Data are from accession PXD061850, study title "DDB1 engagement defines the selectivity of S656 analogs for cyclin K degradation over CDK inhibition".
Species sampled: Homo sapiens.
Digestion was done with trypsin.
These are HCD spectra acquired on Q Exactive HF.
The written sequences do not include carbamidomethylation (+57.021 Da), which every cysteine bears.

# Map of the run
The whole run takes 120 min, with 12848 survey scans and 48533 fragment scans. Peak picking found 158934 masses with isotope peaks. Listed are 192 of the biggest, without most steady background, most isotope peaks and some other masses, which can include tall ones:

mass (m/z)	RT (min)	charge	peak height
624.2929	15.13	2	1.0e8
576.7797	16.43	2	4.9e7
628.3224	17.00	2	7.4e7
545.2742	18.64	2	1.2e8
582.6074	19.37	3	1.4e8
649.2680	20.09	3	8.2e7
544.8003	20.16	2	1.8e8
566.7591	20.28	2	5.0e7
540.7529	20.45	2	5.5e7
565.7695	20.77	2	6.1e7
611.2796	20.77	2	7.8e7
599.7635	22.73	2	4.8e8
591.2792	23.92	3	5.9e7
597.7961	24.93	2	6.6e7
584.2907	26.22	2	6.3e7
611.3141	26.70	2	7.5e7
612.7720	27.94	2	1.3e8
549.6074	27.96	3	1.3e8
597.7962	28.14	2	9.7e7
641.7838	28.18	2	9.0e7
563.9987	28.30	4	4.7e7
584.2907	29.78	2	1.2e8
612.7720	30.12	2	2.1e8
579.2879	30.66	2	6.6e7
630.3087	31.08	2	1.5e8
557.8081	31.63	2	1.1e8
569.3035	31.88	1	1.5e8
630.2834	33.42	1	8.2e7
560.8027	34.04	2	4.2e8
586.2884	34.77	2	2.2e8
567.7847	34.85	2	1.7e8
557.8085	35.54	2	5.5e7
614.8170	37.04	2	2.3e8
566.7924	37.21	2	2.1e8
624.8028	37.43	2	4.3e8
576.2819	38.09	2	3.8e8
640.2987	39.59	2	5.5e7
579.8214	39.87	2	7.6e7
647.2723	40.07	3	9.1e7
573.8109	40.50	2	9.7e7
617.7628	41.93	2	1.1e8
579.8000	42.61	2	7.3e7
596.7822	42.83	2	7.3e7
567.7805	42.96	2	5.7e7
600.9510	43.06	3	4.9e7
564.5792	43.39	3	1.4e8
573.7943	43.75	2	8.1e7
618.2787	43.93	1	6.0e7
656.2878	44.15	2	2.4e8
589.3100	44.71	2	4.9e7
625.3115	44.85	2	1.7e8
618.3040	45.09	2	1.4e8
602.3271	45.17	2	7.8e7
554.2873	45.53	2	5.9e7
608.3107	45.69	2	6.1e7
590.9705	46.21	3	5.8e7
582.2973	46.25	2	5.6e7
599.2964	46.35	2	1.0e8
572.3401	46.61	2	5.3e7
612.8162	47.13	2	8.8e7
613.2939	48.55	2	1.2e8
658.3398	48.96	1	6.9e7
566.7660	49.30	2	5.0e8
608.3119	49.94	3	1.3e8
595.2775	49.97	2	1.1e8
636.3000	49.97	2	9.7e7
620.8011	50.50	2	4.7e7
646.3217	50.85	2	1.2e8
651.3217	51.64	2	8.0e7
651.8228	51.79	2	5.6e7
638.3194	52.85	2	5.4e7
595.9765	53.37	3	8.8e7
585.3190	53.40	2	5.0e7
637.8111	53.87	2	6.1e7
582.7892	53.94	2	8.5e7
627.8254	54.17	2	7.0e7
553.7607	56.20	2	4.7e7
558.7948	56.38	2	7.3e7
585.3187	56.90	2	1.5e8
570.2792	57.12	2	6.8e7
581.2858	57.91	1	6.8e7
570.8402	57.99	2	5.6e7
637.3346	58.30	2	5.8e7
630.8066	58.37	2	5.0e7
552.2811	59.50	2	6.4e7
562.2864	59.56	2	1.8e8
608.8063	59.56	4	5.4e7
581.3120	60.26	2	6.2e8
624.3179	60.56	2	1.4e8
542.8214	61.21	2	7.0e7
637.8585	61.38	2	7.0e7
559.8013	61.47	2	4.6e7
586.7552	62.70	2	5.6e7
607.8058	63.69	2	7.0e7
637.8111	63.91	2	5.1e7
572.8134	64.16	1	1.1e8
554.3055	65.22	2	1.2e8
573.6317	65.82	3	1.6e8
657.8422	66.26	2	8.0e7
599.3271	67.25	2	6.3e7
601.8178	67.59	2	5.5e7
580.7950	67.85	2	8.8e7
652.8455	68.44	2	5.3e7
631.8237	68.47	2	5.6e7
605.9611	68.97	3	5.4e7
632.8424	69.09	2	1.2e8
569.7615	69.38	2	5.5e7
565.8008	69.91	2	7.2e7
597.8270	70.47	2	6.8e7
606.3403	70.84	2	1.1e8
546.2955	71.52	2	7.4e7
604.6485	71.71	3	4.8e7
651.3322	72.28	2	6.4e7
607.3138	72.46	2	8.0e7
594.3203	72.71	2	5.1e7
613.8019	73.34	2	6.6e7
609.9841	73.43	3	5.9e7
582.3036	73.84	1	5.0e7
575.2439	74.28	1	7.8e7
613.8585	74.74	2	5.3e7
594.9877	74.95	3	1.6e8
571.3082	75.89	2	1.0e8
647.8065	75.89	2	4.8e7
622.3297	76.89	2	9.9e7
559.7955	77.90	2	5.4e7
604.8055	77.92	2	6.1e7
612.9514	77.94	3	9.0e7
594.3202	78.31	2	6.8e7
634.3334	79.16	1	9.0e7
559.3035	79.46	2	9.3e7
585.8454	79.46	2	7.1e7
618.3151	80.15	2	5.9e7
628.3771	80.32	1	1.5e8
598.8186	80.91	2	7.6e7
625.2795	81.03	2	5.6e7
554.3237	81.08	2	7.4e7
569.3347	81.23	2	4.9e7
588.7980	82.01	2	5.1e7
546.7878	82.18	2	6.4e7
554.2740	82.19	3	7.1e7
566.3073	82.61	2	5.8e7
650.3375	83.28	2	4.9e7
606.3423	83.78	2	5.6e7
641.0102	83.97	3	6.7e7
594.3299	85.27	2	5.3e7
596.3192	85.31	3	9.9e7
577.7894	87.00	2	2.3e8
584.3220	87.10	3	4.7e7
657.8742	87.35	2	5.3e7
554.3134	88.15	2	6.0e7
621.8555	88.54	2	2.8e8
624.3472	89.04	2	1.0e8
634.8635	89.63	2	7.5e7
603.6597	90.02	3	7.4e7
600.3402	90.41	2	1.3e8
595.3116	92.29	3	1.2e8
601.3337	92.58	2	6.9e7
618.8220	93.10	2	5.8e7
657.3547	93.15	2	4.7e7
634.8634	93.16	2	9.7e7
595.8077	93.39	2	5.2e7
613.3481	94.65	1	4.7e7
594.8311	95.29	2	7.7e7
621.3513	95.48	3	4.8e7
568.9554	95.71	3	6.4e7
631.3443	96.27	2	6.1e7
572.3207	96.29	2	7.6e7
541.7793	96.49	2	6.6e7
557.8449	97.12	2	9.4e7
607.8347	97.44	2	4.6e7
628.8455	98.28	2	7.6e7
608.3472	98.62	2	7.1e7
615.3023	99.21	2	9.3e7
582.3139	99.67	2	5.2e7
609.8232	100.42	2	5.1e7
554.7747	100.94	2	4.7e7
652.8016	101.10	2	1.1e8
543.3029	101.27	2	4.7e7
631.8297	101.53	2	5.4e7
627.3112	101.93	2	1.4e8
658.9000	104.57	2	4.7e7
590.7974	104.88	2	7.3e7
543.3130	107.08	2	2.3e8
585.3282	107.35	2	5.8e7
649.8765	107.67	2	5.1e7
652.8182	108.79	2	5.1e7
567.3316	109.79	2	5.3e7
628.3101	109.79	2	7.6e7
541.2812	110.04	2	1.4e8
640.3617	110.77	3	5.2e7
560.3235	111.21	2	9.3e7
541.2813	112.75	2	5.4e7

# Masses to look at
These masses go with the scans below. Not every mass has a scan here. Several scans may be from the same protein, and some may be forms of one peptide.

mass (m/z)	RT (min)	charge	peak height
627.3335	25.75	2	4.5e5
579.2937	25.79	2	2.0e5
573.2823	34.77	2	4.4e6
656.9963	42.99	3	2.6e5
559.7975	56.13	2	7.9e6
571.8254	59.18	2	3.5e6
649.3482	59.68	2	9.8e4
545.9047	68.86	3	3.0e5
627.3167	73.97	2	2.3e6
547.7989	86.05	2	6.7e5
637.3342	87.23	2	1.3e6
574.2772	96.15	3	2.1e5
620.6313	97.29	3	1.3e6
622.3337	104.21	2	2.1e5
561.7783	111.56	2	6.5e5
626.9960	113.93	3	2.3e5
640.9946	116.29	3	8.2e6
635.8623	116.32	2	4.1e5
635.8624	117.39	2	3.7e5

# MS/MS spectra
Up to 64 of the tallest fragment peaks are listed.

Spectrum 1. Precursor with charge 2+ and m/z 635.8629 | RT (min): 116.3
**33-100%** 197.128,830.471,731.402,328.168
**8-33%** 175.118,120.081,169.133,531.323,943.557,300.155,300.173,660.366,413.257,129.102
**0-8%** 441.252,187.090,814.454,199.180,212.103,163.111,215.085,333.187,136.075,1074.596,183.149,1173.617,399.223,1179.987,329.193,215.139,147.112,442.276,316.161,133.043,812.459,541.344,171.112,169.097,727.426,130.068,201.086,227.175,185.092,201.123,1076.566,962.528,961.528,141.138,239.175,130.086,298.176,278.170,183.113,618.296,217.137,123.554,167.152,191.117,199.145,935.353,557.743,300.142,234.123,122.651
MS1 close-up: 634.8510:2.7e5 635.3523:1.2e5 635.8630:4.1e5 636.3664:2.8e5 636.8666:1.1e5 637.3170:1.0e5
Assignment: (+26.02)-LGMIVAEVVSAR
P(correct): 85%
Protein: Telomere length regulation protein TEL2 homolog (TELO2, Q9Y4R8)
Ion assignments: 169.133 (a(2)), 171.112 (int. VA), 175.118 (y(1)), 197.128 (b(2)), 199.145 (int. VV), 201.086 (int. AE), 300.155 (int. VAE), 300.173 (a(3)), 316.161 (y(3)-17), 328.168 (b(3)), 333.187 (y(3)), 399.223 (int. VAEV), 413.257 (a(4)), 441.252 (b(4)), 531.323 (y(5)), 660.366 (y(6)), 731.402 (y(7)), 812.459 (y(8)-18), 830.471 (y(8)), 943.557 (y(9)), 1074.596 (y(10))

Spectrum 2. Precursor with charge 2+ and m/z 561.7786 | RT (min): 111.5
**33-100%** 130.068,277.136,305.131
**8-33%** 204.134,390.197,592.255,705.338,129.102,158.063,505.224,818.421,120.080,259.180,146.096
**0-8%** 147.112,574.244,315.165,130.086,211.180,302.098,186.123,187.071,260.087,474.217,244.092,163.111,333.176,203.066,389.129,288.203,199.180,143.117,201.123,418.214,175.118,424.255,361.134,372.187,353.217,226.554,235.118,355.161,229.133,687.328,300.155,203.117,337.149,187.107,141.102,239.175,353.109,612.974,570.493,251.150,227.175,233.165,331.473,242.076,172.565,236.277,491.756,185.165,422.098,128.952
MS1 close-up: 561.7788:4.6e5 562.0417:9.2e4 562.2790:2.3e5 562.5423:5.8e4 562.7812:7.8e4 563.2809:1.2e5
Assignment: (+26.02)-MFILSDGEGK
P(correct): 90%
Protein: Replication protein A 14 kDa subunit (RPA3, P35244)
Ion assignments: 120.080 (imm. F), 129.102 (y(1)-18), 130.068 (a(1)), 130.086 (y(1)-17), 147.112 (y(1)), 158.063 (b(1)), 186.123 (y(2)-18), 187.071 (int. GE), 187.107 (y(2)-17), 199.180 (int. IL-28), 201.123 (int. LS), 203.066 (int. SD), 204.134 (y(2)), 227.175 (int. IL), 242.076 (int. SDG-18), 244.092 (int. GEG), 260.087 (int. SDG), 277.136 (a(2)), 302.098 (int. DGE), 305.131 (b(2)), 315.165 (y(3)-18), 333.176 (y(3)), 372.187 (y(4)-18), 389.129 (int. SDGE), 390.197 (y(4)), 418.214 (b(3)), 505.224 (y(5)), 574.244 (y(6)-18), 592.255 (y(6)), 687.328 (y(7)-18), 705.338 (y(7)), 818.421 (y(8))

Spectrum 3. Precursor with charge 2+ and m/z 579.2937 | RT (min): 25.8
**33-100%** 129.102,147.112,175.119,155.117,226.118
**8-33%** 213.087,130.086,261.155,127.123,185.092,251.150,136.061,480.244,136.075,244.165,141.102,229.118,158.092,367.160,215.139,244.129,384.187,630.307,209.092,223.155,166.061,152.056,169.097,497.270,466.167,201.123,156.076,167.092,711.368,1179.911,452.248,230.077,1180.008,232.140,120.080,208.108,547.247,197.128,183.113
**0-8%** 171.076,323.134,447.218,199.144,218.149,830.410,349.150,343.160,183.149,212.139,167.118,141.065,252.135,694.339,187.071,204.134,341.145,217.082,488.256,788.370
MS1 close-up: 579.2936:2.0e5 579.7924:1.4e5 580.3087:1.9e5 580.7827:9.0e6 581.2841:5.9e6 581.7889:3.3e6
Assignment: (+26.02)-KNDLVDADNK
P(correct): 90%
Protein: Eukaryotic translation initiation factor 2D (EIF2D, P41214)
Ion assignments: 127.123 (a(1)), 129.102 (y(1)-18), 130.086 (y(1)-17), 147.112 (y(1)), 155.117 (b(1)), 244.129 (y(2)-17), 251.150 (b(2)-18), 252.135 (b(2)-17), 261.155 (y(2)), 343.160 (int. NDL), 367.160 (b(3)-17), 384.187 (b(3)), 447.218 (y(4)), 480.244 (b(4)-17), 497.270 (b(4)), 694.339 (b(6)-17), 711.368 (b(6))

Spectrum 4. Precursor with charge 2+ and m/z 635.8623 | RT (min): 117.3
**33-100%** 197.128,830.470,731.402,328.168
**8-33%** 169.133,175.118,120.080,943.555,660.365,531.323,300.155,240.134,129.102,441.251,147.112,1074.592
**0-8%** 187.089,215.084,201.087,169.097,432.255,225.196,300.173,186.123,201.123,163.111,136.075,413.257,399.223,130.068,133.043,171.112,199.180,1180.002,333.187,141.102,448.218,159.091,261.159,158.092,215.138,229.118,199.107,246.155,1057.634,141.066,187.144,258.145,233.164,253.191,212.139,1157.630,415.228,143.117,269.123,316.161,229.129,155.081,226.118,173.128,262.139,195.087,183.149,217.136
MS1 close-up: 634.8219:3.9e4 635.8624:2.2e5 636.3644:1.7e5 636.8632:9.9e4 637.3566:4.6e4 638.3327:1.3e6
Same precursor as scan 1. Recurring here: that scan's y(1), y(3), y(5), y(6), y(7), y(8), y(9) and y(10).
Assignment: (+26.02)-LGMIVAEVVSAR
P(correct): 80%
Protein: Telomere length regulation protein TEL2 homolog (TELO2, Q9Y4R8), if the peptide is right
Ion assignments: 143.117 (int. VA-28), 158.092 (y(1)-17), 169.133 (a(2)), 171.112 (int. VA), 175.118 (y(1)), 197.128 (b(2)), 201.087 (int. AE), 201.123 (int. EV-28), 229.118 (int. EV), 229.129 (y(2)-17), 240.134 (int. VSA-18), 246.155 (y(2)), 258.145 (int. VSA), 300.155 (int. VAE), 300.173 (a(3)), 316.161 (y(3)-17), 328.168 (b(3)), 333.187 (y(3)), 399.223 (int. VAEV), 413.257 (a(4)), 415.228 (y(4)-17), 432.255 (y(4)), 441.251 (b(4)), 531.323 (y(5)), 660.365 (y(6)), 731.402 (y(7)), 830.470 (y(8)), 943.555 (y(9)), 1074.592 (y(10))

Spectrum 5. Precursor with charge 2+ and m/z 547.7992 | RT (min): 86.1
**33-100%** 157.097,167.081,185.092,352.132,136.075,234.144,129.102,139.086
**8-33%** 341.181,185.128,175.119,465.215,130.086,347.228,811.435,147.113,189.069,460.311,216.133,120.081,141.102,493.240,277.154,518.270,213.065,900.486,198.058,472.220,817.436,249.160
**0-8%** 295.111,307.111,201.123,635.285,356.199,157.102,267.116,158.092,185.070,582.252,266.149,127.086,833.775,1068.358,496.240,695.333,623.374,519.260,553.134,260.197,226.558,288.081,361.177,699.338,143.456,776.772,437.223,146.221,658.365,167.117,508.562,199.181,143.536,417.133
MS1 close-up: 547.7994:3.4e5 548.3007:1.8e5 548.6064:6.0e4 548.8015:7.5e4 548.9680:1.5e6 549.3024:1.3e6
Assignment: (+26.02)-ASVGMYLISK
P(correct): 90%
Protein: Asparagine synthetase [glutamine-hydrolyzing] (ASNS, P08243)
Ion assignments: 129.102 (y(1)-18), 130.086 (y(1)-17), 136.075 (imm. Y), 147.113 (y(1)), 157.097 (a(2)), 167.081 (b(2)-18), 185.092 (b(2)), 189.069 (int. GM), 201.123 (int. IS), 216.133 (y(2)-18), 234.144 (y(2)), 249.160 (int. YL-28), 266.149 (b(3)-18), 267.116 (int. MY-28), 277.154 (int. YL), 295.111 (int. MY), 341.181 (b(4)), 347.228 (y(3)), 352.132 (int. GMY), 460.311 (y(4)), 465.215 (int. GMYL), 472.220 (b(5)), 623.374 (y(5)), 635.285 (b(6)), 811.435 (y(7))

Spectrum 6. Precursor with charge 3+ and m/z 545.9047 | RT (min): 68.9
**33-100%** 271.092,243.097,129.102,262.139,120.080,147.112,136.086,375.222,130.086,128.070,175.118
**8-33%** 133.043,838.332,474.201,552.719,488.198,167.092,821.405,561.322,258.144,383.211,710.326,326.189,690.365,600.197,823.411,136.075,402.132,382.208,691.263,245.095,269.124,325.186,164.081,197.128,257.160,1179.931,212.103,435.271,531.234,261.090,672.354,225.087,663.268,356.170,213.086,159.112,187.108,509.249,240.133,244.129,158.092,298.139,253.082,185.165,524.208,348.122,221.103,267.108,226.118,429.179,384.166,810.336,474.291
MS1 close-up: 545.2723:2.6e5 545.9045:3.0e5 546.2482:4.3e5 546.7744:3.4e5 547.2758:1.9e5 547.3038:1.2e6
Assignment: (+26.02)-HGYFCFHEAADQK
P(correct): 85%
Protein: Protein Niban 1 (NIBAN1, Q9BZQ8)
Ion assignments: 120.080 (imm. F), 129.102 (y(1)-18), 130.086 (y(1)-17), 133.043 (imm. C(cam)), 136.075 (imm. Y), 136.086 (a(1)), 147.112 (y(1)), 164.081 (b(1)), 221.103 (b(2)), 257.160 (y(2)-18), 258.144 (y(2)-17), 356.170 (a(3)), 384.166 (b(3)), 488.198 (b(7)^2), 531.234 (b(4)), 552.719 (b(8)^2), 663.268 (a(5)), 691.263 (b(5)), 810.336 (a(6)), 838.332 (b(6))

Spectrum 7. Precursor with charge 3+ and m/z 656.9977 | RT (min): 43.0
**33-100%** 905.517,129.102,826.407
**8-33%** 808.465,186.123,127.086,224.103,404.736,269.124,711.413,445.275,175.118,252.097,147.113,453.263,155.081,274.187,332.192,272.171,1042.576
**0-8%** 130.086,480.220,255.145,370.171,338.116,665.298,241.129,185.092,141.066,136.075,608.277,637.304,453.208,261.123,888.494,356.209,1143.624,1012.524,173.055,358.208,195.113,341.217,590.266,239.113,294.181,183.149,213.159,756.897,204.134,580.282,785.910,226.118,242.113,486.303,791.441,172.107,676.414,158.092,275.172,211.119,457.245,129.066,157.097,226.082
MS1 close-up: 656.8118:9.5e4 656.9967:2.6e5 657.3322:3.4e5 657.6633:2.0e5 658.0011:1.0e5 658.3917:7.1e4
Assignment: (+26.02)-QNMGPSGQTHPPPQTLPR
P(correct): 90%
Protein: RNA-binding protein 12 (RBM12, Q9NTZ6)
Ion assignments: 127.086 (a(1)), 155.081 (b(1)), 157.097 (int. PS-28), 158.092 (y(1)-17), 175.118 (y(1)), 185.092 (int. PS), 195.113 (int. PP), 211.119 (int. TH-28), 224.103 (int. GPS-18), 226.118 (int. PQ), 239.113 (int. TH), 241.129 (a(2)), 242.113 (int. GPS), 252.097 (b(2)-17), 255.145 (y(2)-17), 269.124 (b(2)), 272.171 (y(2)), 356.209 (y(6)^2), 370.171 (int. PSGQ), 404.736 (y(7)^2), 453.263 (y(8)^2), 486.303 (y(4)), 608.277 (int. PSGQTH), 711.413 (y(6)), 756.897 (y(14)^2), 791.441 (y(7)-17), 808.465 (y(7)), 888.494 (y(8)-17), 905.517 (y(8)), 1042.576 (y(9)), 1143.624 (y(10))

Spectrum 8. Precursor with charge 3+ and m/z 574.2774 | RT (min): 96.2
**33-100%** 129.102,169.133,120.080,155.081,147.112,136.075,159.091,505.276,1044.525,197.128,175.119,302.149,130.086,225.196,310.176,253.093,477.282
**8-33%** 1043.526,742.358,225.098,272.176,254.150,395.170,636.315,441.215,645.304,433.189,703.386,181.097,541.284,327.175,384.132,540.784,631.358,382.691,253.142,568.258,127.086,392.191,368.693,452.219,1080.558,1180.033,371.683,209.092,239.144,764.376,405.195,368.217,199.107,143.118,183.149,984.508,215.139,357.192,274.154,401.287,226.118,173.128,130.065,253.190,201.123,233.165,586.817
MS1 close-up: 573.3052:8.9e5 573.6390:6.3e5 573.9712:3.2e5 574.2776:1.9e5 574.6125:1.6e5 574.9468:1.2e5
Assignment: (+26.02)-LLDHMQNTPGFMYK
P(correct): 85%
Protein: ATP-dependent RNA helicase DDX18 (DDX18, Q9NVP1)
Ion assignments: 120.080 (imm. F), 129.102 (y(1)-18), 130.086 (y(1)-17), 136.075 (imm. Y), 147.112 (y(1)), 225.196 (a(2)), 253.142 (b(4)^2), 253.190 (b(2)), 302.149 (int. PGF), 310.176 (y(2)), 368.217 (b(3)), 371.683 (y(6)^2), 382.691 (b(6)^2), 384.132 (int. DHM), 433.189 (int. PGFM), 441.215 (y(3)), 477.282 (a(4)), 505.276 (b(4)), 636.315 (b(5)), 645.304 (y(5)), 742.358 (y(6)), 764.376 (b(6))

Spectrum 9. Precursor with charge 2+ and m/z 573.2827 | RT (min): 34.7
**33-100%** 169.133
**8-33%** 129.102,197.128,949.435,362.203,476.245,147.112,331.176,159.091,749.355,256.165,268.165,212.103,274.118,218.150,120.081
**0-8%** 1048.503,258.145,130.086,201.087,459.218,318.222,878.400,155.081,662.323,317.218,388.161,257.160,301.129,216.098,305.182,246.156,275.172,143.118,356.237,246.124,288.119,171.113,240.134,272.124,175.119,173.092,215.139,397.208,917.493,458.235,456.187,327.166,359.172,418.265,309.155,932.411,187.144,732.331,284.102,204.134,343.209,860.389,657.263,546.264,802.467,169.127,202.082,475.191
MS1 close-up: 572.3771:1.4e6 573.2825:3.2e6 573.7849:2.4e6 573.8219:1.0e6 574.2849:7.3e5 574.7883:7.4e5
Assignment: PVAESWNSQK
P(correct): 99%
Protein: HLA class II histocompatibility antigen, DR beta 3 chain (HLA-DRB3, P79483)
Ion assignments: 129.102 (y(1)-18), 130.086 (y(1)-17), 143.118 (int. VA-28), 147.112 (y(1)), 159.091 (imm. W), 169.133 (a(2)), 171.113 (int. VA), 173.092 (int. AE-28), 197.128 (b(2)), 201.087 (int. AE), 202.082 (int. NS), 216.098 (int. SQ), 246.124 (int. SW-28), 257.160 (y(2)-18), 258.145 (y(2)-17), 268.165 (b(3)), 274.118 (int. SW), 275.172 (y(2)), 288.119 (int. AES), 301.129 (int. WN), 362.203 (y(3)), 388.161 (int. SWN), 397.208 (b(4)), 458.235 (y(4)-18), 459.218 (y(4)-17), 475.191 (int. SWNS), 476.245 (y(4)), 662.323 (y(5)), 732.331 (y(6)-17), 749.355 (y(6)), 860.389 (y(7)-18), 878.400 (y(7)), 932.411 (y(8)-17), 949.435 (y(8)), 1048.503 (y(9))

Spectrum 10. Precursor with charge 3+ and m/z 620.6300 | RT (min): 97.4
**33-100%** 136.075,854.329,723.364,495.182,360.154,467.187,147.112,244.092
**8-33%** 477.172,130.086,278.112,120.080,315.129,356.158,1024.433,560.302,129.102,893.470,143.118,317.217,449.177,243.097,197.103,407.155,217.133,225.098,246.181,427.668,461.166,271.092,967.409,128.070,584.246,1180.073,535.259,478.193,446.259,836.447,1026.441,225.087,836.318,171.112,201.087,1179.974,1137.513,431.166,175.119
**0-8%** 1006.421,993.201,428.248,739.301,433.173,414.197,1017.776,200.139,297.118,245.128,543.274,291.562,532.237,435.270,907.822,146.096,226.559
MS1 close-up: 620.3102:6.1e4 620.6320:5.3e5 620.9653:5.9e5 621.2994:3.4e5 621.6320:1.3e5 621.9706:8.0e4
Assignment: (+26.02)-EDSHPFDLGLYNEAVK
P(correct): 90%
Protein: Replication protein A 14 kDa subunit (RPA3, P35244)
Ion assignments: 120.080 (imm. F), 128.070 (a(1)), 129.102 (y(1)-18), 130.086 (y(1)-17), 136.075 (imm. Y), 143.118 (int. LG-28), 147.112 (y(1)), 171.112 (int. LG), 197.103 (int. SH-28), 201.087 (int. EA), 217.133 (int. PF-28), 225.098 (int. SH), 243.097 (a(2)), 244.092 (int. NE), 245.128 (int. PF), 246.181 (y(2)), 271.092 (b(2)), 278.112 (int. YN), 297.118 (int. NEA-18), 315.129 (int. NEA), 317.217 (y(3)), 360.154 (int. PFD), 407.155 (int. YNE), 414.197 (int. NEAV), 427.668 (b(7)^2), 428.248 (y(4)-18), 446.259 (y(4)), 467.187 (a(4)), 477.172 (b(4)-18), 478.193 (int. YNEA), 495.182 (b(4)), 543.274 (y(5)-17), 560.302 (y(5)), 723.364 (y(6)), 739.301 (b(6)), 836.318 (b(7)-18), 836.447 (y(7)), 854.329 (b(7)), 893.470 (y(8)), 967.409 (b(8)), 1006.421 (b(9)-18), 1024.433 (b(9)), 1137.513 (b(10))

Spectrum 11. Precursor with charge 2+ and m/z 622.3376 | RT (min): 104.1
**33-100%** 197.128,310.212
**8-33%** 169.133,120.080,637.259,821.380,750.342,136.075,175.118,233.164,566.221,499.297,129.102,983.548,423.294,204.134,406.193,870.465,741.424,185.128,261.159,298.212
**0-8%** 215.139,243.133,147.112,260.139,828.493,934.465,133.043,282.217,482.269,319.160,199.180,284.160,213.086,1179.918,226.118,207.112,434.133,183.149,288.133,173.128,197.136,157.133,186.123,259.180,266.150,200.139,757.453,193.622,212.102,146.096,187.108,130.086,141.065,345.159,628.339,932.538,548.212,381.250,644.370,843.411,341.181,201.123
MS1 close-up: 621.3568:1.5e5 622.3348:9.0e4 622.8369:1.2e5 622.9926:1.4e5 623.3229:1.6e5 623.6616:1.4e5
Assignment: (+26.02)-LGLLALACSDGK
P(correct): 90%
Protein: General transcription factor 3C polypeptide 2 (GTF3C2, Q8WUA4)
Ion assignments: 129.102 (y(1)-18), 130.086 (y(1)-17), 133.043 (imm. C(cam)), 147.112 (y(1)), 157.133 (int. LA-28), 169.133 (a(2)), 185.128 (int. LA), 186.123 (y(2)-18), 187.108 (y(2)-17), 197.128 (b(2)), 204.134 (y(2)), 282.217 (a(3)), 298.212 (int. LLA), 310.212 (b(3)), 319.160 (y(3)), 345.159 (int. LAC), 406.193 (y(4)), 423.294 (b(4)), 434.133 (int. ACSD), 548.212 (y(5)-18), 566.221 (y(5)), 637.259 (y(6)), 750.342 (y(7)), 821.380 (y(8)), 934.465 (y(9))

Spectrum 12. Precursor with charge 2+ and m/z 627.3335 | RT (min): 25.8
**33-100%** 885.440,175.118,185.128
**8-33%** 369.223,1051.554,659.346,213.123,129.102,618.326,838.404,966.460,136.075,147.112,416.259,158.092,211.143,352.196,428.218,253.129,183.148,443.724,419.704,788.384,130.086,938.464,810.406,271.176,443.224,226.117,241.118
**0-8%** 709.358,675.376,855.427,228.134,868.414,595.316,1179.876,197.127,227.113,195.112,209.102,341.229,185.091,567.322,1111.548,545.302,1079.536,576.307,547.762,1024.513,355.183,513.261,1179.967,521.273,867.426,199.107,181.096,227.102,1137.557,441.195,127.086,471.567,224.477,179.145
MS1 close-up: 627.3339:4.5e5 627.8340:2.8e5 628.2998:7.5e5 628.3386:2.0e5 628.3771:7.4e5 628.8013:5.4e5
Assignment: (+26.02)-VSRPENEQLR
P(correct): 90%
Protein: Protein LSM14 homolog A (LSM14A, Q8ND56)
Ion assignments: 158.092 (y(1)-17), 175.118 (y(1)), 185.128 (a(2)), 195.112 (b(2)-18), 199.107 (int. PE-28), 213.123 (b(2)), 227.102 (int. PE), 271.176 (y(2)-17), 341.229 (a(3)), 352.196 (b(3)-17), 355.183 (b(6)^2), 369.223 (b(3)), 416.259 (y(3)), 419.704 (b(7)^2), 443.224 (y(7)^2), 521.273 (y(8)^2), 545.302 (y(4)), 567.322 (a(5)), 595.316 (b(5)), 618.326 (prec-18^2), 659.346 (y(5)), 709.358 (b(6)), 788.384 (y(6)), 810.406 (a(7)), 838.404 (b(7)), 867.426 (y(7)-18), 868.414 (y(7)-17), 885.440 (y(7)), 938.464 (a(8)), 966.460 (b(8)), 1024.513 (y(8)-17), 1051.554 (a(9)), 1079.536 (b(9)), 1111.548 (y(9)-17)

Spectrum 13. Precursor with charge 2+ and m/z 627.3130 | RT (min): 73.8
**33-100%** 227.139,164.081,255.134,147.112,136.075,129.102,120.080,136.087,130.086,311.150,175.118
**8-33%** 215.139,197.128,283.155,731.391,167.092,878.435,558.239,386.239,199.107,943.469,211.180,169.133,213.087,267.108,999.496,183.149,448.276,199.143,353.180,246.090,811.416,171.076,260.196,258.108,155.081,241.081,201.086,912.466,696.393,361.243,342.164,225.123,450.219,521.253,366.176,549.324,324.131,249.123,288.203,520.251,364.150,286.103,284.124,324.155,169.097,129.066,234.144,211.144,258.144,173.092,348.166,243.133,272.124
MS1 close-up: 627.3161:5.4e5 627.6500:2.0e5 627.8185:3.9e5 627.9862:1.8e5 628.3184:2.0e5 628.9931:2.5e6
Assignment: (+26.02)-HFPDPLASSEK
P(correct): 85%
Protein: Protein Niban 1 (NIBAN1, Q9BZQ8)
Ion assignments: 120.080 (imm. F), 129.102 (y(1)-18), 130.086 (y(1)-17), 136.087 (a(1)), 147.112 (y(1)), 164.081 (b(1)), 258.144 (y(2)-18), 283.155 (a(2)), 311.150 (b(2)), 450.219 (y(4)), 521.253 (y(5)), 731.391 (y(7)), 943.469 (y(9))

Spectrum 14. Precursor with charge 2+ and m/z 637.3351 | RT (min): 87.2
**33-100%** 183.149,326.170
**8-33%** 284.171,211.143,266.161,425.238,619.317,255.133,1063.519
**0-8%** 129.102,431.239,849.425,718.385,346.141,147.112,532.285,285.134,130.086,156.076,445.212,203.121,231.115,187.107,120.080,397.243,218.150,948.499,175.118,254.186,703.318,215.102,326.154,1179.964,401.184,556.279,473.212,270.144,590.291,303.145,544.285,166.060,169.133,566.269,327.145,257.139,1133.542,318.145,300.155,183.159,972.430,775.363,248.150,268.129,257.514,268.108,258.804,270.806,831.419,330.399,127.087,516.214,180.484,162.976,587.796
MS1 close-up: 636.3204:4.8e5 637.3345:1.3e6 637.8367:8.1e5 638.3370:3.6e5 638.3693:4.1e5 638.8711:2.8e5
Assignment: (+26.02)-ALDVMVSTFHK
P(correct): 90%
Protein: Protein S100-A4 (S100A4, P26447)
Ion assignments: 120.080 (imm. F), 129.102 (y(1)-18), 130.086 (y(1)-17), 147.112 (y(1)), 183.149 (a(2)), 187.107 (int. VS), 203.121 (int. VM-28), 211.143 (b(2)), 215.102 (int. DV), 231.115 (int. VM), 257.139 (int. FH-28), 266.161 (y(2)-18), 284.171 (y(2)), 285.134 (int. FH), 318.145 (int. MVS), 326.170 (b(3)), 346.141 (int. DVM), 397.243 (a(4)), 425.238 (b(4)), 431.239 (y(3)), 445.212 (int. DVMV), 473.212 (int. STFH), 532.285 (y(4)), 556.279 (b(5)), 619.317 (y(5)), 718.385 (y(6)), 831.419 (y(7)-18), 849.425 (y(7)), 948.499 (y(8)), 1063.519 (y(9))

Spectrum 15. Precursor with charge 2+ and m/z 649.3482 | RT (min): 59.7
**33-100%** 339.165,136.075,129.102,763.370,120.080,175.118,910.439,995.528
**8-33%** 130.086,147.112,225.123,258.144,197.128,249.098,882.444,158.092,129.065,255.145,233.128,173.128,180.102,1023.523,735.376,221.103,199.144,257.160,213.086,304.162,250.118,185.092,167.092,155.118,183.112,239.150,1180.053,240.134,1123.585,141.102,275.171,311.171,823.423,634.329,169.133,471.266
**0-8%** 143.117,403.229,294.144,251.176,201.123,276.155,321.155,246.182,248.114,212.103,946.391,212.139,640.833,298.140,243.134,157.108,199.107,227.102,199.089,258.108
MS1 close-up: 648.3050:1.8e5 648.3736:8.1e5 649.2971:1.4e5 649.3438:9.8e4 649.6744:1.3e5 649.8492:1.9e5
Assignment: RVQSYEFLQK
P(correct): 99%
Protein: DNA-directed RNA polymerase III subunit RPC5 (POLR3E, Q9NVU0)
Ion assignments: 120.080 (imm. F), 129.102 (y(1)-18), 130.086 (y(1)-17), 136.075 (imm. Y), 147.112 (y(1)), 239.150 (b(2)-17), 257.160 (y(2)-18), 258.144 (y(2)-17), 275.171 (y(2)), 471.266 (b(4)), 634.329 (b(5)), 640.833 (prec-17^2), 735.376 (a(6)), 763.370 (b(6)), 882.444 (a(7)), 910.439 (b(7)), 995.528 (a(8)), 1023.523 (b(8)), 1123.585 (y(9)-18)

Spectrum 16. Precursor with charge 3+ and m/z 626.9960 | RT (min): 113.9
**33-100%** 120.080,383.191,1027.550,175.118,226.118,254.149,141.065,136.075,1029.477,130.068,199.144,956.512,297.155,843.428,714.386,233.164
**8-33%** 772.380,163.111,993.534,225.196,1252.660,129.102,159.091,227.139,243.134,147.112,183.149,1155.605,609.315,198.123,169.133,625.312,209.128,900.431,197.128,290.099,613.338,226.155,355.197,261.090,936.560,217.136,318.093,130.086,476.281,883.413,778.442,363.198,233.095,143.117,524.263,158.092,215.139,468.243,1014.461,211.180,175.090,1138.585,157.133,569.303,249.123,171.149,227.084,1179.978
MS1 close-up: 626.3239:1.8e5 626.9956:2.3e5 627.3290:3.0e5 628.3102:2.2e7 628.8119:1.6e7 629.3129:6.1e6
Assignment: (+26.02)-GGLEMLPQALETHLTSR
P(correct): 90%
Protein: Protoporphyrinogen oxidase (PPOX, P50336)
Ion assignments: 141.065 (b(2)), 158.092 (y(1)-17), 175.118 (y(1)), 226.155 (a(3)), 254.149 (b(3)), 297.155 (int. PQA), 355.197 (a(4)), 363.198 (y(3)), 383.191 (b(4)), 476.281 (y(4)), 569.303 (y(10)-18^2), 613.338 (y(5)), 714.386 (y(6)), 843.428 (y(7)), 956.512 (y(8)), 1027.550 (y(9)), 1138.585 (y(10)-17), 1155.605 (y(10)), 1252.660 (y(11))

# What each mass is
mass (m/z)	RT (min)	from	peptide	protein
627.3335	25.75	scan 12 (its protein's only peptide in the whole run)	(+26.02)-VSRPENEQLR	LSM14A (rests on one peptide)
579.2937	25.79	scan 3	(+26.02)-KNDLVDADNK	EIF2D
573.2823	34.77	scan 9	PVAESWNSQK	HLA-DRB3
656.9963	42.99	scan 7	(+26.02)-QNMGPSGQTHPPPQTLPR	RBM12
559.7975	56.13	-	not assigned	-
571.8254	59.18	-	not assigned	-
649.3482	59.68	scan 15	RVQSYEFLQK	POLR3E
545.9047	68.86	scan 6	(+26.02)-HGYFCFHEAADQK	NIBAN1
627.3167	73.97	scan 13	(+26.02)-HFPDPLASSEK	NIBAN1
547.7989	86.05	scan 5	(+26.02)-ASVGMYLISK	ASNS
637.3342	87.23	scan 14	(+26.02)-ALDVMVSTFHK	S100A4
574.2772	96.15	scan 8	(+26.02)-LLDHMQNTPGFMYK	DDX18
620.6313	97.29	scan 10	(+26.02)-EDSHPFDLGLYNEAVK	RPA3
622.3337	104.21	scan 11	(+26.02)-LGLLALACSDGK	GTF3C2
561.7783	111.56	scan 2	(+26.02)-MFILSDGEGK	RPA3
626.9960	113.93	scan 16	(+26.02)-GGLEMLPQALETHLTSR	PPOX
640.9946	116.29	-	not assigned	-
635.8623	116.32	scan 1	(+26.02)-LGMIVAEVVSAR	TELO2
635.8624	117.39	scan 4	(+26.02)-LGMIVAEVVSAR (uncertain)	TELO2, if the peptide is right

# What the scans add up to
- Scans 2 and 10: 2 peptides of Replication protein A 14 kDa subunit (RPA3, P35244). These scans cover residues 40-49 and 89-104 of its 121 residues.
- Scans 6 and 13: 2 peptides of Protein Niban 1 (NIBAN1, Q9BZQ8). These scans cover residues 139-149 and 173-185 of its 928 residues.